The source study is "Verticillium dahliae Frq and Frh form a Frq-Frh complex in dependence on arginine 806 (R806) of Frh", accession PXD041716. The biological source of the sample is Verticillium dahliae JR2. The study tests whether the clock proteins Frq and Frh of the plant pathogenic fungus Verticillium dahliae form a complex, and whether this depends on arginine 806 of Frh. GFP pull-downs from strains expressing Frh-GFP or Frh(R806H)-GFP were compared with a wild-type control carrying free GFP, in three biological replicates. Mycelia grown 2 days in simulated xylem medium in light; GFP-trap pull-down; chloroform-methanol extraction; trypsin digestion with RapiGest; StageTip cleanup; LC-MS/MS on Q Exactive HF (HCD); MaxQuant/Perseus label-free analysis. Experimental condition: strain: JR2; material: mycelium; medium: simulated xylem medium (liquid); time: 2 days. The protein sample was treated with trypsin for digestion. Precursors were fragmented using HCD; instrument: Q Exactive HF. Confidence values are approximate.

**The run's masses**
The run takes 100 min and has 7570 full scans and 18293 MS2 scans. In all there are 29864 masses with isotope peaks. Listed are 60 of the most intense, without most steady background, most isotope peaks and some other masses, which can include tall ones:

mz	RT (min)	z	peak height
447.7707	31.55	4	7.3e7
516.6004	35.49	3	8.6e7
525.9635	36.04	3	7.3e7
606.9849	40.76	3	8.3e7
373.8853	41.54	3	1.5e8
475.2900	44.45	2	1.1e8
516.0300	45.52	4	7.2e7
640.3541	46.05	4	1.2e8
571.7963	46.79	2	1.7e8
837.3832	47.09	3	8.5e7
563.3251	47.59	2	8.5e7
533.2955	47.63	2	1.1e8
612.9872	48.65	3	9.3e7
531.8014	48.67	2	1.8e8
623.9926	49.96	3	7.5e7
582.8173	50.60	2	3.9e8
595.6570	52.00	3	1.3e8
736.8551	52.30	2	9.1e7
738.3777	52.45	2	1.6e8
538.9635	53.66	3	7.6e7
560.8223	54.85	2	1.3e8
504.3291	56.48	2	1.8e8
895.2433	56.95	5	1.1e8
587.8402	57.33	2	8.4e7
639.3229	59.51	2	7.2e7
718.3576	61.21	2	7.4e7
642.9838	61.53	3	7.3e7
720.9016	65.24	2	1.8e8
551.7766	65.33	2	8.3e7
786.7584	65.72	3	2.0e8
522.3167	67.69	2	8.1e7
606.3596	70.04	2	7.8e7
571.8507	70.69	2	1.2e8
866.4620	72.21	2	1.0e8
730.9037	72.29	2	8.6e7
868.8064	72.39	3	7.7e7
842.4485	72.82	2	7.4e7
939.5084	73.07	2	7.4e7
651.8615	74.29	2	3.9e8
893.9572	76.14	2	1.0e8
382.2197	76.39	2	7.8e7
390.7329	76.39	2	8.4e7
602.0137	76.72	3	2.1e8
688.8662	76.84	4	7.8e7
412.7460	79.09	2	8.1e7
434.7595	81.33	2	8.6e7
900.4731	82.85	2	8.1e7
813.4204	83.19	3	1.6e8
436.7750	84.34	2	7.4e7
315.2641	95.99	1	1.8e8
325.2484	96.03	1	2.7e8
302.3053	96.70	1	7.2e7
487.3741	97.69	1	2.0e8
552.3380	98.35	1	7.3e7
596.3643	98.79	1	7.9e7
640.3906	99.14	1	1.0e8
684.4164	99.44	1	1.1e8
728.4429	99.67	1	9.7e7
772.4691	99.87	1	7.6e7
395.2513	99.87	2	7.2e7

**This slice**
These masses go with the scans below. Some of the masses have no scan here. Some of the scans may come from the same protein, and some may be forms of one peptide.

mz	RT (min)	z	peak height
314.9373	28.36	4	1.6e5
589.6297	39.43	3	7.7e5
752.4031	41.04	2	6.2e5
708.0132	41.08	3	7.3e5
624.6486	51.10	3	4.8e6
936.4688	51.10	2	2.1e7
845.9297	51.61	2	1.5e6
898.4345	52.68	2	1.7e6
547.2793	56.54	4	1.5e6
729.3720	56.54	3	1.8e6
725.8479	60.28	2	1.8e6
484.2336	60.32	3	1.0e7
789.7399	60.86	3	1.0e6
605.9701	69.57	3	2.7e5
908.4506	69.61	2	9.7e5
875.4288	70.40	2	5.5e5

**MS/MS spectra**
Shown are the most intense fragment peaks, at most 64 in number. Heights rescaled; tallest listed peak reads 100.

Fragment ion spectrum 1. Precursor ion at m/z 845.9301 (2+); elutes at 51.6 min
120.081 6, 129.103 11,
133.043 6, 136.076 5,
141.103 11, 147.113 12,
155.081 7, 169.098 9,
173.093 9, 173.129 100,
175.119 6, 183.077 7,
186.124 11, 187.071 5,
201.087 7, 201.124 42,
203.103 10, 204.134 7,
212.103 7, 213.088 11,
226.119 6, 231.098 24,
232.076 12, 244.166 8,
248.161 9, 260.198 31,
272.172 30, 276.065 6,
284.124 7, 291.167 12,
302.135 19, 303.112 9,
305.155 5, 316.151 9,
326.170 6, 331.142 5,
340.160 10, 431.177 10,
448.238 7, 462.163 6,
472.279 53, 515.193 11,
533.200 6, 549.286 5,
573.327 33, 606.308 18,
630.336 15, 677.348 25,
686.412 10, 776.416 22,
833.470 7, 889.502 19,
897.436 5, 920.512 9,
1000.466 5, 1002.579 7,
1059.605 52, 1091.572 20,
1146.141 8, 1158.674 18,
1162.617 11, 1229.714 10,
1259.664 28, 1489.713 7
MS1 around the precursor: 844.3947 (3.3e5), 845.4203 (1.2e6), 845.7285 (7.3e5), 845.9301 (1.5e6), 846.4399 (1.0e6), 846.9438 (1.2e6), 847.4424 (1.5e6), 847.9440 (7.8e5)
Shortlist:
1. TEAC[Carbamidomethyl]AVGLLVAGTAETK - 90%
Protein: Translation machinery-associated protein 20 (BJF96_g7584, A0A2J8BWI0)
Fragment matches: 1059.605 (y11), 677.348 (y7), 231.098 (b2), 776.416 (y8), 302.135 (b3), 889.502 (y9), 606.308 (y6), 1158.674 (y12), 147.113 (y1), 129.103 (y1-H2O), 213.088 (b2-H2O), 515.193 (b5-H2O), 1229.714 (y13), 203.103 (a2), 303.112 (internal AC[Carbamidomethyl]A), 248.161 (y2), 284.124 (b3-H2O), 1002.579 (y10), 448.238 (y4), 133.043 (immonium C(cam)), 462.163 (b4), 533.200 (b5), 331.142 (internal C[Carbamidomethyl]AV), 549.286 (y5)

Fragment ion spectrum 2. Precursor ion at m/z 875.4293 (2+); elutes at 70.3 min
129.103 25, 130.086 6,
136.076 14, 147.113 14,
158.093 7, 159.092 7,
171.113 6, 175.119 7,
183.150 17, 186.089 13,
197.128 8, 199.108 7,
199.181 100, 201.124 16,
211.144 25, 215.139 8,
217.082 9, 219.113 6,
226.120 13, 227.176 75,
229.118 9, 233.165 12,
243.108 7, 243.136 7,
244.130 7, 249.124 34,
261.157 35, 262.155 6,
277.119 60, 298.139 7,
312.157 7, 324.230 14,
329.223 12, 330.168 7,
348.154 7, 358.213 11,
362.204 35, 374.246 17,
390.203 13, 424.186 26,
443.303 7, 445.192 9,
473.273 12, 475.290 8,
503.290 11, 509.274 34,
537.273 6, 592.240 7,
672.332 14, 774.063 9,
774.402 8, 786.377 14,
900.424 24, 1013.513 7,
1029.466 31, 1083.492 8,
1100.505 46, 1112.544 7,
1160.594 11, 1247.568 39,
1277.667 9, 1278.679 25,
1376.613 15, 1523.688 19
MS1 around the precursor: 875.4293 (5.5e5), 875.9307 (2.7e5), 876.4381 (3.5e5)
Shortlist:
1. LIFEFAENNYFTNK - 99%
Protein: Nucleosome assembly protein (BJF96_g5876, A0AA45AKH8)
Fragment matches: 199.181 (a2), 227.176 (b2), 277.119 (internal FE), 1100.505 (y9), 1247.568 (y10), 362.204 (y3), 261.157 (y2), 509.274 (y4), 249.124 (internal FT), 1029.466 (y8), 424.186 (internal FEF), 129.103 (y1-H2O), 900.424 (y7), 1523.688 (y12), 374.246 (b3), 1376.613 (y11), 786.377 (y6), 672.332 (y5), 147.113 (y1), 136.076 (immonium Y), 390.203 (internal IFE), 503.290 (b4), 475.290 (a4), 244.130 (y2-NH3), 348.154 (internal EFA), 130.086 (y1-NH3), 537.273 (internal IFEF), 219.113 (internal FA)

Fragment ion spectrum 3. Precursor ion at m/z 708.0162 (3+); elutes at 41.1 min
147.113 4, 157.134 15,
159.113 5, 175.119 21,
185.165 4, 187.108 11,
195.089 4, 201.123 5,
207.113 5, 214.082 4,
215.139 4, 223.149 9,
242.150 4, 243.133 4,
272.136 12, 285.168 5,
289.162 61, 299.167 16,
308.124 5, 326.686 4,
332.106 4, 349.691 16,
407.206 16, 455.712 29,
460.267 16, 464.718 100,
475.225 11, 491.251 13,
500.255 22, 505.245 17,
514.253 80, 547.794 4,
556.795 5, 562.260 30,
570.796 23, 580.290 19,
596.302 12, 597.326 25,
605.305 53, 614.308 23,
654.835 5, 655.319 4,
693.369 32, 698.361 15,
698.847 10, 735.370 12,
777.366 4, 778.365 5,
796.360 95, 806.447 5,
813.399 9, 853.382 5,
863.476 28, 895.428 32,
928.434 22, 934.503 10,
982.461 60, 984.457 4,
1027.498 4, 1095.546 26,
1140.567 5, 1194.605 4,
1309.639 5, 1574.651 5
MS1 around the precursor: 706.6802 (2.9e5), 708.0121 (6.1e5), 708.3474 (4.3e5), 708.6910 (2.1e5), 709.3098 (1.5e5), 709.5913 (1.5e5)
Shortlist:
1. RFVGHTN[Deamidated]DVLSVSFSADNR - 99%
Protein: Uncharacterized protein (BJF96_g993, A0A2J8FT54)
Fragment matches: 464.718 (b8 2+), 796.360 (y7), 514.253 (b9 2+), 289.162 (y2), 982.461 (y9), 605.305 (b11-H2O 2+), 895.428 (y8), 562.260 (y5), 455.712 (b8-H2O 2+), 1095.546 (y10), 597.326 (b5), 614.308 (b11 2+), 570.796 (b10 2+), 928.434 (b8), 175.119 (y1), 505.245 (b9-H2O 2+), 349.691 (b6 2+), 407.206 (b7 2+), 460.267 (b4), 299.167 (b5 2+), 272.136 (y2-NH3), 475.225 (y4), 187.108 (internal SV), 698.847 (b13-NH3 2+), 813.399 (b7), 654.835 (b12-H2O 2+), 159.113 (internal SV-CO), 1309.639 (y12), 201.123 (internal LS), 1027.498 (b9), 655.319 (y12 2+), 195.089 (internal GH), 1194.605 (y11)

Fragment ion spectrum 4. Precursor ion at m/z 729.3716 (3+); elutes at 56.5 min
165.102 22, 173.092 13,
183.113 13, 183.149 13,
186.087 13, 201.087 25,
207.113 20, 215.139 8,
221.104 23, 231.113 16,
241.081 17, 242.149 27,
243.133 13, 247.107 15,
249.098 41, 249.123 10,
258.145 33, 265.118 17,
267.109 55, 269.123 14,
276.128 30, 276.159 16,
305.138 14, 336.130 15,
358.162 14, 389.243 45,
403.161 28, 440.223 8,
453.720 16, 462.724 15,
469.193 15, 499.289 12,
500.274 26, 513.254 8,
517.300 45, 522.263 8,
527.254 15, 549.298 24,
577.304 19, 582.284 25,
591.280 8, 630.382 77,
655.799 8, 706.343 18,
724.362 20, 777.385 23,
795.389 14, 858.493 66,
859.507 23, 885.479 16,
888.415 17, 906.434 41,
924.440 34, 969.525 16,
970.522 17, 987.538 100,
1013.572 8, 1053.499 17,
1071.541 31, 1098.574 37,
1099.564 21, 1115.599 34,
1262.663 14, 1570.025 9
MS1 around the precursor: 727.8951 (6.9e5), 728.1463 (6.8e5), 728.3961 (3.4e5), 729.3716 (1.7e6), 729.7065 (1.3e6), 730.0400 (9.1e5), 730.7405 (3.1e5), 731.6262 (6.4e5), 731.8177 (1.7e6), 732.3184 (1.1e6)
Shortlist:
1. EHSKLEAEFQEEVLQLEK - 99%
Protein: Nucleosome assembly protein (BJF96_g5876, A0AA45AKH8)
Fragment matches: 987.538 (y8), 630.382 (y5), 858.493 (y7), 267.109 (b2), 389.243 (y3), 517.300 (y4), 249.098 (b2-H2O), 906.434 (b8-H2O), 1098.574 (y9-NH3), 924.440 (b8), 1115.599 (y9), 258.145 (y2-H2O), 242.149 (internal LQ), 500.274 (y4-NH3), 201.087 (internal EA), 549.298 (y9-H2O 2+), 777.385 (b7-H2O), 724.362 (b6), 577.304 (b5-H2O), 706.343 (b6-H2O), 970.522 (y8-NH3), 1053.499 (b9-H2O), 453.720 (b8-H2O 2+), 276.159 (y2), 969.525 (y8-H2O), 462.724 (b8 2+), 527.254 (b9-H2O 2+), 336.130 (b3-H2O), 795.389 (b7), 1262.663 (y10), 358.162 (internal EEV), 243.133 (internal LE), 173.092 (internal EA-CO), 499.289 (y4-H2O), 591.280 (b10-H2O 2+), 215.139 (internal LE-CO), 655.799 (b11-H2O 2+)

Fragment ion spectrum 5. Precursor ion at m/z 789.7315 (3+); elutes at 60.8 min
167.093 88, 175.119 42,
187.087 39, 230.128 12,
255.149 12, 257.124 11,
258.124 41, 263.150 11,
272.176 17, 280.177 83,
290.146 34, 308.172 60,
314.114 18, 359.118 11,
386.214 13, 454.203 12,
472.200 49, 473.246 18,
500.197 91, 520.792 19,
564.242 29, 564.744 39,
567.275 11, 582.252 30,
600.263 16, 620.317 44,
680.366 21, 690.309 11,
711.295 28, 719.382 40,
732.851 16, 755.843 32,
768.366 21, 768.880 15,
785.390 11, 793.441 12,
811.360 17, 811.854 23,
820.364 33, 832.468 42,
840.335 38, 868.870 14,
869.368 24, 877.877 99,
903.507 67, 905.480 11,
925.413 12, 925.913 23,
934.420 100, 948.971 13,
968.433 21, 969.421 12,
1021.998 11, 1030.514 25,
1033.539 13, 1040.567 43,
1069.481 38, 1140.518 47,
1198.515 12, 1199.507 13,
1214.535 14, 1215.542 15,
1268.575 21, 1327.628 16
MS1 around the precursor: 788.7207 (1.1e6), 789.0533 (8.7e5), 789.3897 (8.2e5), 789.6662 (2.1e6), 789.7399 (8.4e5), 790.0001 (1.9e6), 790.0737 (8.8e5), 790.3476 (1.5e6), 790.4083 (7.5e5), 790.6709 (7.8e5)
Shortlist:
1. H[Carbamidomethyl]LYSLNANDEIHALVFSPNR - 50%
2. [Carbamidomethyl]-HLYSLNANDEIHALVFSPNR - 10%
3. another sequence or form - 40%
Too few site-determining ions to place the modification firmly.
Protein: Uncharacterized protein (BJF96_g993, A0A2J8FT54), if the peptide is right
Fragment matches under the best match: 167.093 (a1), 280.177 (a2), 903.507 (y8), 308.172 (b2), 620.317 (y5), 1040.567 (y9), 832.468 (y7), 175.119 (y1), 719.382 (y6), 1030.514 (y18 2+), 768.366 (b13 2+), 520.792 (y9 2+), 473.246 (y4), 732.851 (b12 2+), 1327.628 (b11), 1215.542 (b10 isotope), 1214.535 (b10), 948.971 (y17 2+), 386.214 (y3), 785.390 (b6), 905.480 (y16 2+), 1021.998 (y18-NH3 2+), 359.118 (internal NDE)

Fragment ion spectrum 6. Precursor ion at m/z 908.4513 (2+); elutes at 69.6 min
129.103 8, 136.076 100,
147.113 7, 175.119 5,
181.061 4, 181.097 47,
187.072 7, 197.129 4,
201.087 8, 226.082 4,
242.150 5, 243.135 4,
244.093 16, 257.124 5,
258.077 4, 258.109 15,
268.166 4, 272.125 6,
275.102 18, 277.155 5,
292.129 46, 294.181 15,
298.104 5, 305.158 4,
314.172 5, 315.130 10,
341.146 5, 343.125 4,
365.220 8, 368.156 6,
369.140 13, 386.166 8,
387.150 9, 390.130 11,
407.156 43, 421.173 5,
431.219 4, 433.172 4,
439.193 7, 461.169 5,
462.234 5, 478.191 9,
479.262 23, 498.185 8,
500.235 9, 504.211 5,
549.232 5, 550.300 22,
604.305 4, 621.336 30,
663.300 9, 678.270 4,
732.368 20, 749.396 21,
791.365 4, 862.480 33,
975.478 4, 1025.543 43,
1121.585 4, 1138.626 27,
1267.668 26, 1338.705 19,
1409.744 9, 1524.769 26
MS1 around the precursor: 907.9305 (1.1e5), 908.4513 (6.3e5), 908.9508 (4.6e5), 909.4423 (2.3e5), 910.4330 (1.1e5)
Shortlist:
1. YQDAAELYLQAANAFK - 99%
Protein: Alpha-soluble NSF attachment protein (BJF96_g7936, A0A2J8BVI0)
Fragment matches: 136.076 (immonium Y), 292.129 (b2), 407.156 (b3), 1025.543 (y9), 862.480 (y8), 621.336 (y6), 1138.626 (y10), 1267.668 (y11), 1524.769 (y14), 479.262 (y4), 550.300 (y5), 749.396 (y7), 732.368 (y7-NH3), 1338.705 (y12), 275.102 (b2-NH3), 244.093 (internal QD), 294.181 (y2), 258.109 (internal DAA), 390.130 (b3-NH3), 315.130 (internal QDA), 1409.744 (y13), 478.191 (b4), 387.150 (internal DAAE), 129.103 (y1-H2O), 201.087 (internal AE), 365.220 (y3), 386.166 (internal QDAA), 147.113 (y1), 187.072 (internal DA), 272.125 (internal AAE), 314.172 (internal AEL), 461.169 (b4-NH3), 462.234 (y4-NH3), 242.150 (internal LQ), 549.232 (b5), 257.124 (internal AAN), 277.155 (y2-NH3), 791.365 (b7), 678.270 (b6), 243.135 (internal EL), 604.305 (y6-NH3)

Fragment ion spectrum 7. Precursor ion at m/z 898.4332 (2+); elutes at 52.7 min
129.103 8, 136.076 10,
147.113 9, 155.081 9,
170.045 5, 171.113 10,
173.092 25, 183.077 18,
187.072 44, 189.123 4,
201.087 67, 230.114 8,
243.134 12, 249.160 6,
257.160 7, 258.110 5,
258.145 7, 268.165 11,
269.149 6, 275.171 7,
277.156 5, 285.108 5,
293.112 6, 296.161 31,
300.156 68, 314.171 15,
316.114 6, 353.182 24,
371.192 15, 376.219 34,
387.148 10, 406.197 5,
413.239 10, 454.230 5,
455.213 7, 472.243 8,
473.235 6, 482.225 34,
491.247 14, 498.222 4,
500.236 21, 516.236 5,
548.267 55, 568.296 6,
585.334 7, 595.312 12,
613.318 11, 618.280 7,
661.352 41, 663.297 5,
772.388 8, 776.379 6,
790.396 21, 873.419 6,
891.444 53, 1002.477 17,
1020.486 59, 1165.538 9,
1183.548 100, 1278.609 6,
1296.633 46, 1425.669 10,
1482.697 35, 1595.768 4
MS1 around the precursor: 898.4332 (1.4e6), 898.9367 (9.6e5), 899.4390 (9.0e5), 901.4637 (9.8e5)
Shortlist:
1. EALGELYETELGDTQK - 99%
Protein: Alpha-soluble NSF attachment protein (BJF96_g7936, A0A2J8BVI0)
Fragment matches: 1183.548 (y10), 300.156 (internal LGE), 201.087 (b2), 1020.486 (y9), 548.267 (y5), 891.444 (y8), 1296.633 (y11), 187.072 (internal GE), 661.352 (y6), 1482.697 (y13), 482.225 (b5-H2O), 376.219 (y3), 296.161 (b3-H2O), 173.092 (a2), 353.182 (b4-H2O), 790.396 (y7), 500.236 (b5), 183.077 (b2-H2O), 1002.477 (y9-H2O), 371.192 (b4), 314.171 (b3), 491.247 (y4), 595.312 (b6-H2O), 243.134 (internal EL), 613.318 (b6), 1425.669 (y12), 413.239 (internal LGEL), 136.076 (immonium Y), 171.113 (internal LG), 1165.538 (y10-H2O), 147.113 (y1), 230.114 (internal TQ), 772.388 (y7-H2O), 472.243 (a5), 129.103 (y1-H2O), 258.145 (y2-NH3), 257.160 (y2-H2O), 275.171 (y2), 293.112 (internal YE), 249.160 (internal LY-CO), 473.235 (y4-H2O), 776.379 (b7), 277.156 (internal LY), 406.197 (internal ELY), 1595.768 (y14)

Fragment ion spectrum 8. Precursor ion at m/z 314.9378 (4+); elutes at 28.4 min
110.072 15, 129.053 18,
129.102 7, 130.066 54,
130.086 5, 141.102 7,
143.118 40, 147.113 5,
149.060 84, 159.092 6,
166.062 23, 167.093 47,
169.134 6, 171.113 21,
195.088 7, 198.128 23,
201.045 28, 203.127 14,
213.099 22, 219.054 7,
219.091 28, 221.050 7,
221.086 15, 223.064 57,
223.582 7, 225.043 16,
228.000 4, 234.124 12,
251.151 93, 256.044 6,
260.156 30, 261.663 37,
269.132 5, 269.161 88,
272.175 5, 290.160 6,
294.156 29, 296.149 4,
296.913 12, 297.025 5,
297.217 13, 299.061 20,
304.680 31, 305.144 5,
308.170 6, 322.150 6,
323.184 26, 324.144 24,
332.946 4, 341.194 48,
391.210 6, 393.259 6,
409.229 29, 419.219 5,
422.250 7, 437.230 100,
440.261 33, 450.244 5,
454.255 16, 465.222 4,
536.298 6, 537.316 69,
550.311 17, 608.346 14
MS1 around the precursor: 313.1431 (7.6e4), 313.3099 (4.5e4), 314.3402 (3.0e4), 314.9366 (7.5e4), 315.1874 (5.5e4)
Shortlist:
1. IHWIVAPVH[Carbamidomethyl]K - 90%
Protein: Ribosomal protein L15 (BJF96_g914, A0AA45AQV7)
Fragment matches: 437.230 (b3), 251.151 (b2), 269.161 (y4 2+), 537.316 (y4), 341.194 (y2), 440.261 (y3), 304.680 (y5 2+), 323.184 (y2-H2O), 550.311 (b4), 110.072 (immonium H), 608.346 (y5), 129.102 (y1-H2O), 422.250 (y3-H2O), 159.092 (immonium W), 536.298 (internal HWIV), 391.210 (internal PVH[Carbamidomethyl]), 130.086 (y1-NH3), 147.113 (y1), 419.219 (b3-H2O)

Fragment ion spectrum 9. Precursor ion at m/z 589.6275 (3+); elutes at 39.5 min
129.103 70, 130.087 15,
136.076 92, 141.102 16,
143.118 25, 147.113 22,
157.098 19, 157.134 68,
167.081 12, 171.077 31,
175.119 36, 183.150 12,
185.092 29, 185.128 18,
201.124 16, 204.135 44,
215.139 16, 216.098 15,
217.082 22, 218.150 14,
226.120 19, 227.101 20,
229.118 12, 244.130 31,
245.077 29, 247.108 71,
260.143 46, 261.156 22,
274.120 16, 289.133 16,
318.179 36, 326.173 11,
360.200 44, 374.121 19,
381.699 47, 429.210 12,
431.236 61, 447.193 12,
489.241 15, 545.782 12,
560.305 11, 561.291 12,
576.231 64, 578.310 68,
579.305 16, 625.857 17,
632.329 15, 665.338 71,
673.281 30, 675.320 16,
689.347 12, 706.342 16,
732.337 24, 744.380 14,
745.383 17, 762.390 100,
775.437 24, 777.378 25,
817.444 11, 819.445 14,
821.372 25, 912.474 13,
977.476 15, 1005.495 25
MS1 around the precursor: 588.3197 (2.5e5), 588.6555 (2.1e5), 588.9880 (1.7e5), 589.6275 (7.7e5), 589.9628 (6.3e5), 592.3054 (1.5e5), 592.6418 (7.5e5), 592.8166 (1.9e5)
Shortlist:
1. AIDKYADLDPSFAGQR - 99%
Protein: Alpha-soluble NSF attachment protein (BJF96_g7936, A0A2J8BVI0)
Fragment matches: 762.390 (y7), 136.076 (immonium Y), 665.338 (y6), 157.134 (a2), 578.310 (y5), 431.236 (y4), 381.699 (y7 2+), 360.200 (y3), 175.119 (y1), 777.378 (b7), 1005.495 (b9), 185.128 (b2), 744.380 (y7-H2O), 326.173 (internal LDP)

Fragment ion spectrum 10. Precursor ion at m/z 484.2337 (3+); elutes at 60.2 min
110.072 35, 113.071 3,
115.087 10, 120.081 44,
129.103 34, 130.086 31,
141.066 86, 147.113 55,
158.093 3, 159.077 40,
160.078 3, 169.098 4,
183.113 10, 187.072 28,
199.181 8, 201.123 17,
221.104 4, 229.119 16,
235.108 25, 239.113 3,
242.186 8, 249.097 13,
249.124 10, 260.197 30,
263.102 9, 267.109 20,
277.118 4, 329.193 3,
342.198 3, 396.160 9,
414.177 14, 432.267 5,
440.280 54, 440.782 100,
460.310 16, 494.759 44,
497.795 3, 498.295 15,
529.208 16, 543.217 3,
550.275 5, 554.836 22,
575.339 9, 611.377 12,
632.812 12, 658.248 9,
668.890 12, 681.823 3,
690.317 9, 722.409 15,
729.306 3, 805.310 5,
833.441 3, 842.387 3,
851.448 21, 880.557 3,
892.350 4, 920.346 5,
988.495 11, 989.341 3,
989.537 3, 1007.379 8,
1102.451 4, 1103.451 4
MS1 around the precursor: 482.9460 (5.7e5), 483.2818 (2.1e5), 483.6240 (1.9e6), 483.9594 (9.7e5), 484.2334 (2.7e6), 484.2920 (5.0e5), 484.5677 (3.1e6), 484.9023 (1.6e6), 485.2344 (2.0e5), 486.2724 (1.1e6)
Shortlist:
1. ADFEHEFDSLLK - 99%
Protein: allantoicase (VDGE_03910, A0A444S0W1)
Fragment matches: 147.113 (y1), 120.081 (immonium F), 494.759 (y8 2+), 159.077 (a2), 110.072 (immonium H), 129.103 (y1-H2O), 130.086 (y1-NH3), 260.197 (y2), 187.072 (b2), 235.108 (internal DF-CO), 851.448 (y7), 267.109 (internal EH), 201.123 (internal SL), 460.310 (y4), 722.409 (y6), 414.177 (internal FEH), 249.097 (internal EH-H2O), 632.812 (y10 2+), 988.495 (y8), 249.124 (internal FE-CO), 183.113 (internal SL-H2O), 575.339 (y5), 263.102 (internal DF), 690.317 (y11 2+), 242.186 (y2-H2O), 550.275 (y9-H2O 2+), 277.118 (internal FE), 681.823 (y11-NH3 2+), 833.441 (y7-H2O), 543.217 (internal FEHE), 160.078 (a2 isotope), 239.113 (internal EH-CO)

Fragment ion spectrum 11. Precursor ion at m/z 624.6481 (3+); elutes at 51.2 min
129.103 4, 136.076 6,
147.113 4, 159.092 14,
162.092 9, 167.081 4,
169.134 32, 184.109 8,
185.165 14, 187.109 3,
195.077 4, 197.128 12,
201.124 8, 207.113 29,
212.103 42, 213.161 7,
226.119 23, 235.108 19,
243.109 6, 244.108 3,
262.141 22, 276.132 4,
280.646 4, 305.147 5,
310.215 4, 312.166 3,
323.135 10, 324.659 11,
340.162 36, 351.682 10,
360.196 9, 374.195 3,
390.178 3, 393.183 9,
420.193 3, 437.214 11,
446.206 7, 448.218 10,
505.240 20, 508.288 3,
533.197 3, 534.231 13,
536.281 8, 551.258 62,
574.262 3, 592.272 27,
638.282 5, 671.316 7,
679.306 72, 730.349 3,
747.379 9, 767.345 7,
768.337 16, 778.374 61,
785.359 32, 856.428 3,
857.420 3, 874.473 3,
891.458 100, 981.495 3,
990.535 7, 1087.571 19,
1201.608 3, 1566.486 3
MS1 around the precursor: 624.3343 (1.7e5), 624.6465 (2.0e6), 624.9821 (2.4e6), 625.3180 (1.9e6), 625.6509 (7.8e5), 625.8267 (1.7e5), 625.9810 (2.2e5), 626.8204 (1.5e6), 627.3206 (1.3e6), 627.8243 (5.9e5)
Shortlist:
1. FSPNPQNPVIVSSGWDK - 99%
Protein: Uncharacterized protein (BJF96_g993, A0A2J8FT54)
Fragment matches: 891.458 (y8), 679.306 (y6), 551.258 (internal PNPQN), 778.374 (y7), 212.103 (internal PN), 340.162 (internal NPQ), 785.359 (b7), 169.134 (internal PV-CO), 207.113 (a2), 592.272 (y5), 226.119 (internal PQ), 262.141 (y2), 505.240 (y4), 235.108 (b2), 1087.571 (y10), 768.337 (b7-NH3), 159.092 (immonium W), 185.165 (internal VI-CO), 197.128 (internal PV), 437.214 (internal PNPQ), 448.218 (y3), 184.109 (internal PN-CO), 536.281 (internal PQNPV), 213.161 (internal VI), 446.206 (b4), 671.316 (b6), 990.535 (y9), 767.345 (b7-H2O), 243.109 (internal QN), 147.113 (y1), 310.215 (internal PVI), 129.103 (y1-H2O), 187.109 (internal VS), 244.108 (internal GW), 574.262 (y5-H2O)

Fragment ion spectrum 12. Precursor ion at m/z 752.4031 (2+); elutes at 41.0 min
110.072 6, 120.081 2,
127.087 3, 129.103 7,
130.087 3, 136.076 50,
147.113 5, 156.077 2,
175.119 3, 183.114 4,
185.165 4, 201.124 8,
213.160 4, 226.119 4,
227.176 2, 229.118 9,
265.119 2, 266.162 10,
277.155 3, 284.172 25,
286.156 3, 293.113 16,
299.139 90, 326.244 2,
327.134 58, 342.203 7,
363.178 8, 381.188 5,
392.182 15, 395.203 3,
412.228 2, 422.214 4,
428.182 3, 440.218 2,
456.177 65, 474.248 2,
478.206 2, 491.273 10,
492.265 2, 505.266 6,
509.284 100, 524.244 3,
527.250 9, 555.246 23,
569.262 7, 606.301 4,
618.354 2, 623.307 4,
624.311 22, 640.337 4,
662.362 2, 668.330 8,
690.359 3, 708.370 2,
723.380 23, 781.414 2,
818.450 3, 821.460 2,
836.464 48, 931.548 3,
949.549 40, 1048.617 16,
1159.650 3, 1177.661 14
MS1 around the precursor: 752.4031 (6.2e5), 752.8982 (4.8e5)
Shortlist:
1. YYEVILVDPQHK - 90%
Protein: Ribosomal protein L15 (BJF96_g914, A0AA45AQV7)
Fragment matches: 509.284 (y4), 299.139 (a2), 456.177 (b3), 327.134 (b2), 136.076 (immonium Y), 836.464 (y7), 949.549 (y8), 284.172 (y2), 555.246 (b4), 723.380 (y6), 624.311 (y5), 1048.617 (y9), 293.113 (internal YE), 392.182 (internal YEV), 1177.661 (y10), 266.162 (y2-H2O), 491.273 (y4-H2O), 527.250 (a4), 229.118 (internal EV), 363.178 (internal PQH), 201.124 (internal EV-CO), 668.330 (b5), 129.103 (y1-H2O), 342.203 (internal EVI), 110.072 (immonium H), 505.266 (internal YEVI), 147.113 (y1), 640.337 (a5), 226.119 (internal PQ), 213.160 (internal VI), 185.165 (internal VI-CO), 606.301 (y5-H2O), 428.182 (a3), 1159.650 (y10-H2O), 818.450 (y7-H2O), 395.203 (y3-NH3), 130.087 (y1-NH3), 227.176 (internal IL), 781.414 (b6), 412.228 (y3), 326.244 (internal VIL), 265.119 (internal YE-CO), 440.218 (internal VDPQ), 478.206 (internal DPQH)

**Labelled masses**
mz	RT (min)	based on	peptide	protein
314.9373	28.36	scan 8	IHWIVAPVH[Carbamidomethyl]K	Ribosomal protein L15 (A0AA45AQV7)
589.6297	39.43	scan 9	AIDKYADLDPSFAGQR	Alpha-soluble NSF attachment protein (A0A2J8BVI0)
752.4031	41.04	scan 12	YYEVILVDPQHK	Ribosomal protein L15 (A0AA45AQV7)
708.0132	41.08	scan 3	RFVGHTN[Deamidated]DVLSVSFSADNR	Uncharacterized protein (A0A2J8FT54)
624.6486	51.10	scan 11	FSPNPQNPVIVSSGWDK	Uncharacterized protein (A0A2J8FT54)
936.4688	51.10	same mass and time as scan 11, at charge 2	FSPNPQNPVIVSSGWDK	Uncharacterized protein (A0A2J8FT54)
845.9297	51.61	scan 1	TEAC[Carbamidomethyl]AVGLLVAGTAETK	Translation machinery-associated protein 20 (A0A2J8BWI0)
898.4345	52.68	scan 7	EALGELYETELGDTQK	Alpha-soluble NSF attachment protein (A0A2J8BVI0)
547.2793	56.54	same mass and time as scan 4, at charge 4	EHSKLEAEFQEEVLQLEK	Nucleosome assembly protein (A0AA45AKH8)
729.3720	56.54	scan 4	EHSKLEAEFQEEVLQLEK	Nucleosome assembly protein (A0AA45AKH8)
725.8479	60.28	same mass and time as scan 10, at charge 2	ADFEHEFDSLLK	allantoicase (A0A444S0W1)
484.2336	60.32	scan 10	ADFEHEFDSLLK	allantoicase (A0A444S0W1)
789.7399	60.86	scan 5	H[Carbamidomethyl]LYSLNANDEIHALVFSPNR (uncertain)	Uncharacterized protein (A0A2J8FT54), if the peptide is right
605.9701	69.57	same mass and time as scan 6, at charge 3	YQDAAELYLQAANAFK	Alpha-soluble NSF attachment protein (A0A2J8BVI0)
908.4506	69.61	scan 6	YQDAAELYLQAANAFK	Alpha-soluble NSF attachment protein (A0A2J8BVI0)
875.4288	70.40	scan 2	LIFEFAENNYFTNK	Nucleosome assembly protein (A0AA45AKH8)

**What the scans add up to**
- Scans 2 and 4: 2 peptides of Nucleosome assembly protein (BJF96_g5876, A0AA45AKH8). These scans cover residues 102-119 and 224-237 of its 408 residues.
- Scans 3 and 11: 2 peptides of Uncharacterized protein (BJF96_g993, A0A2J8FT54). These scans cover residues 100-118 and 156-172 of its 316 residues. Scan 5 may belong here too.
- Scans 6, 7 and 9: 3 peptides of Alpha-soluble NSF attachment protein (BJF96_g7936, A0A2J8BVI0). These scans cover residues 33-48, 121-136 and 221-236 of its 292 residues.
- Scans 8 and 12: 2 peptides of Ribosomal protein L15 (BJF96_g914, A0AA45AQV7). These scans cover residues 129-140 and 148-157 of its 203 residues.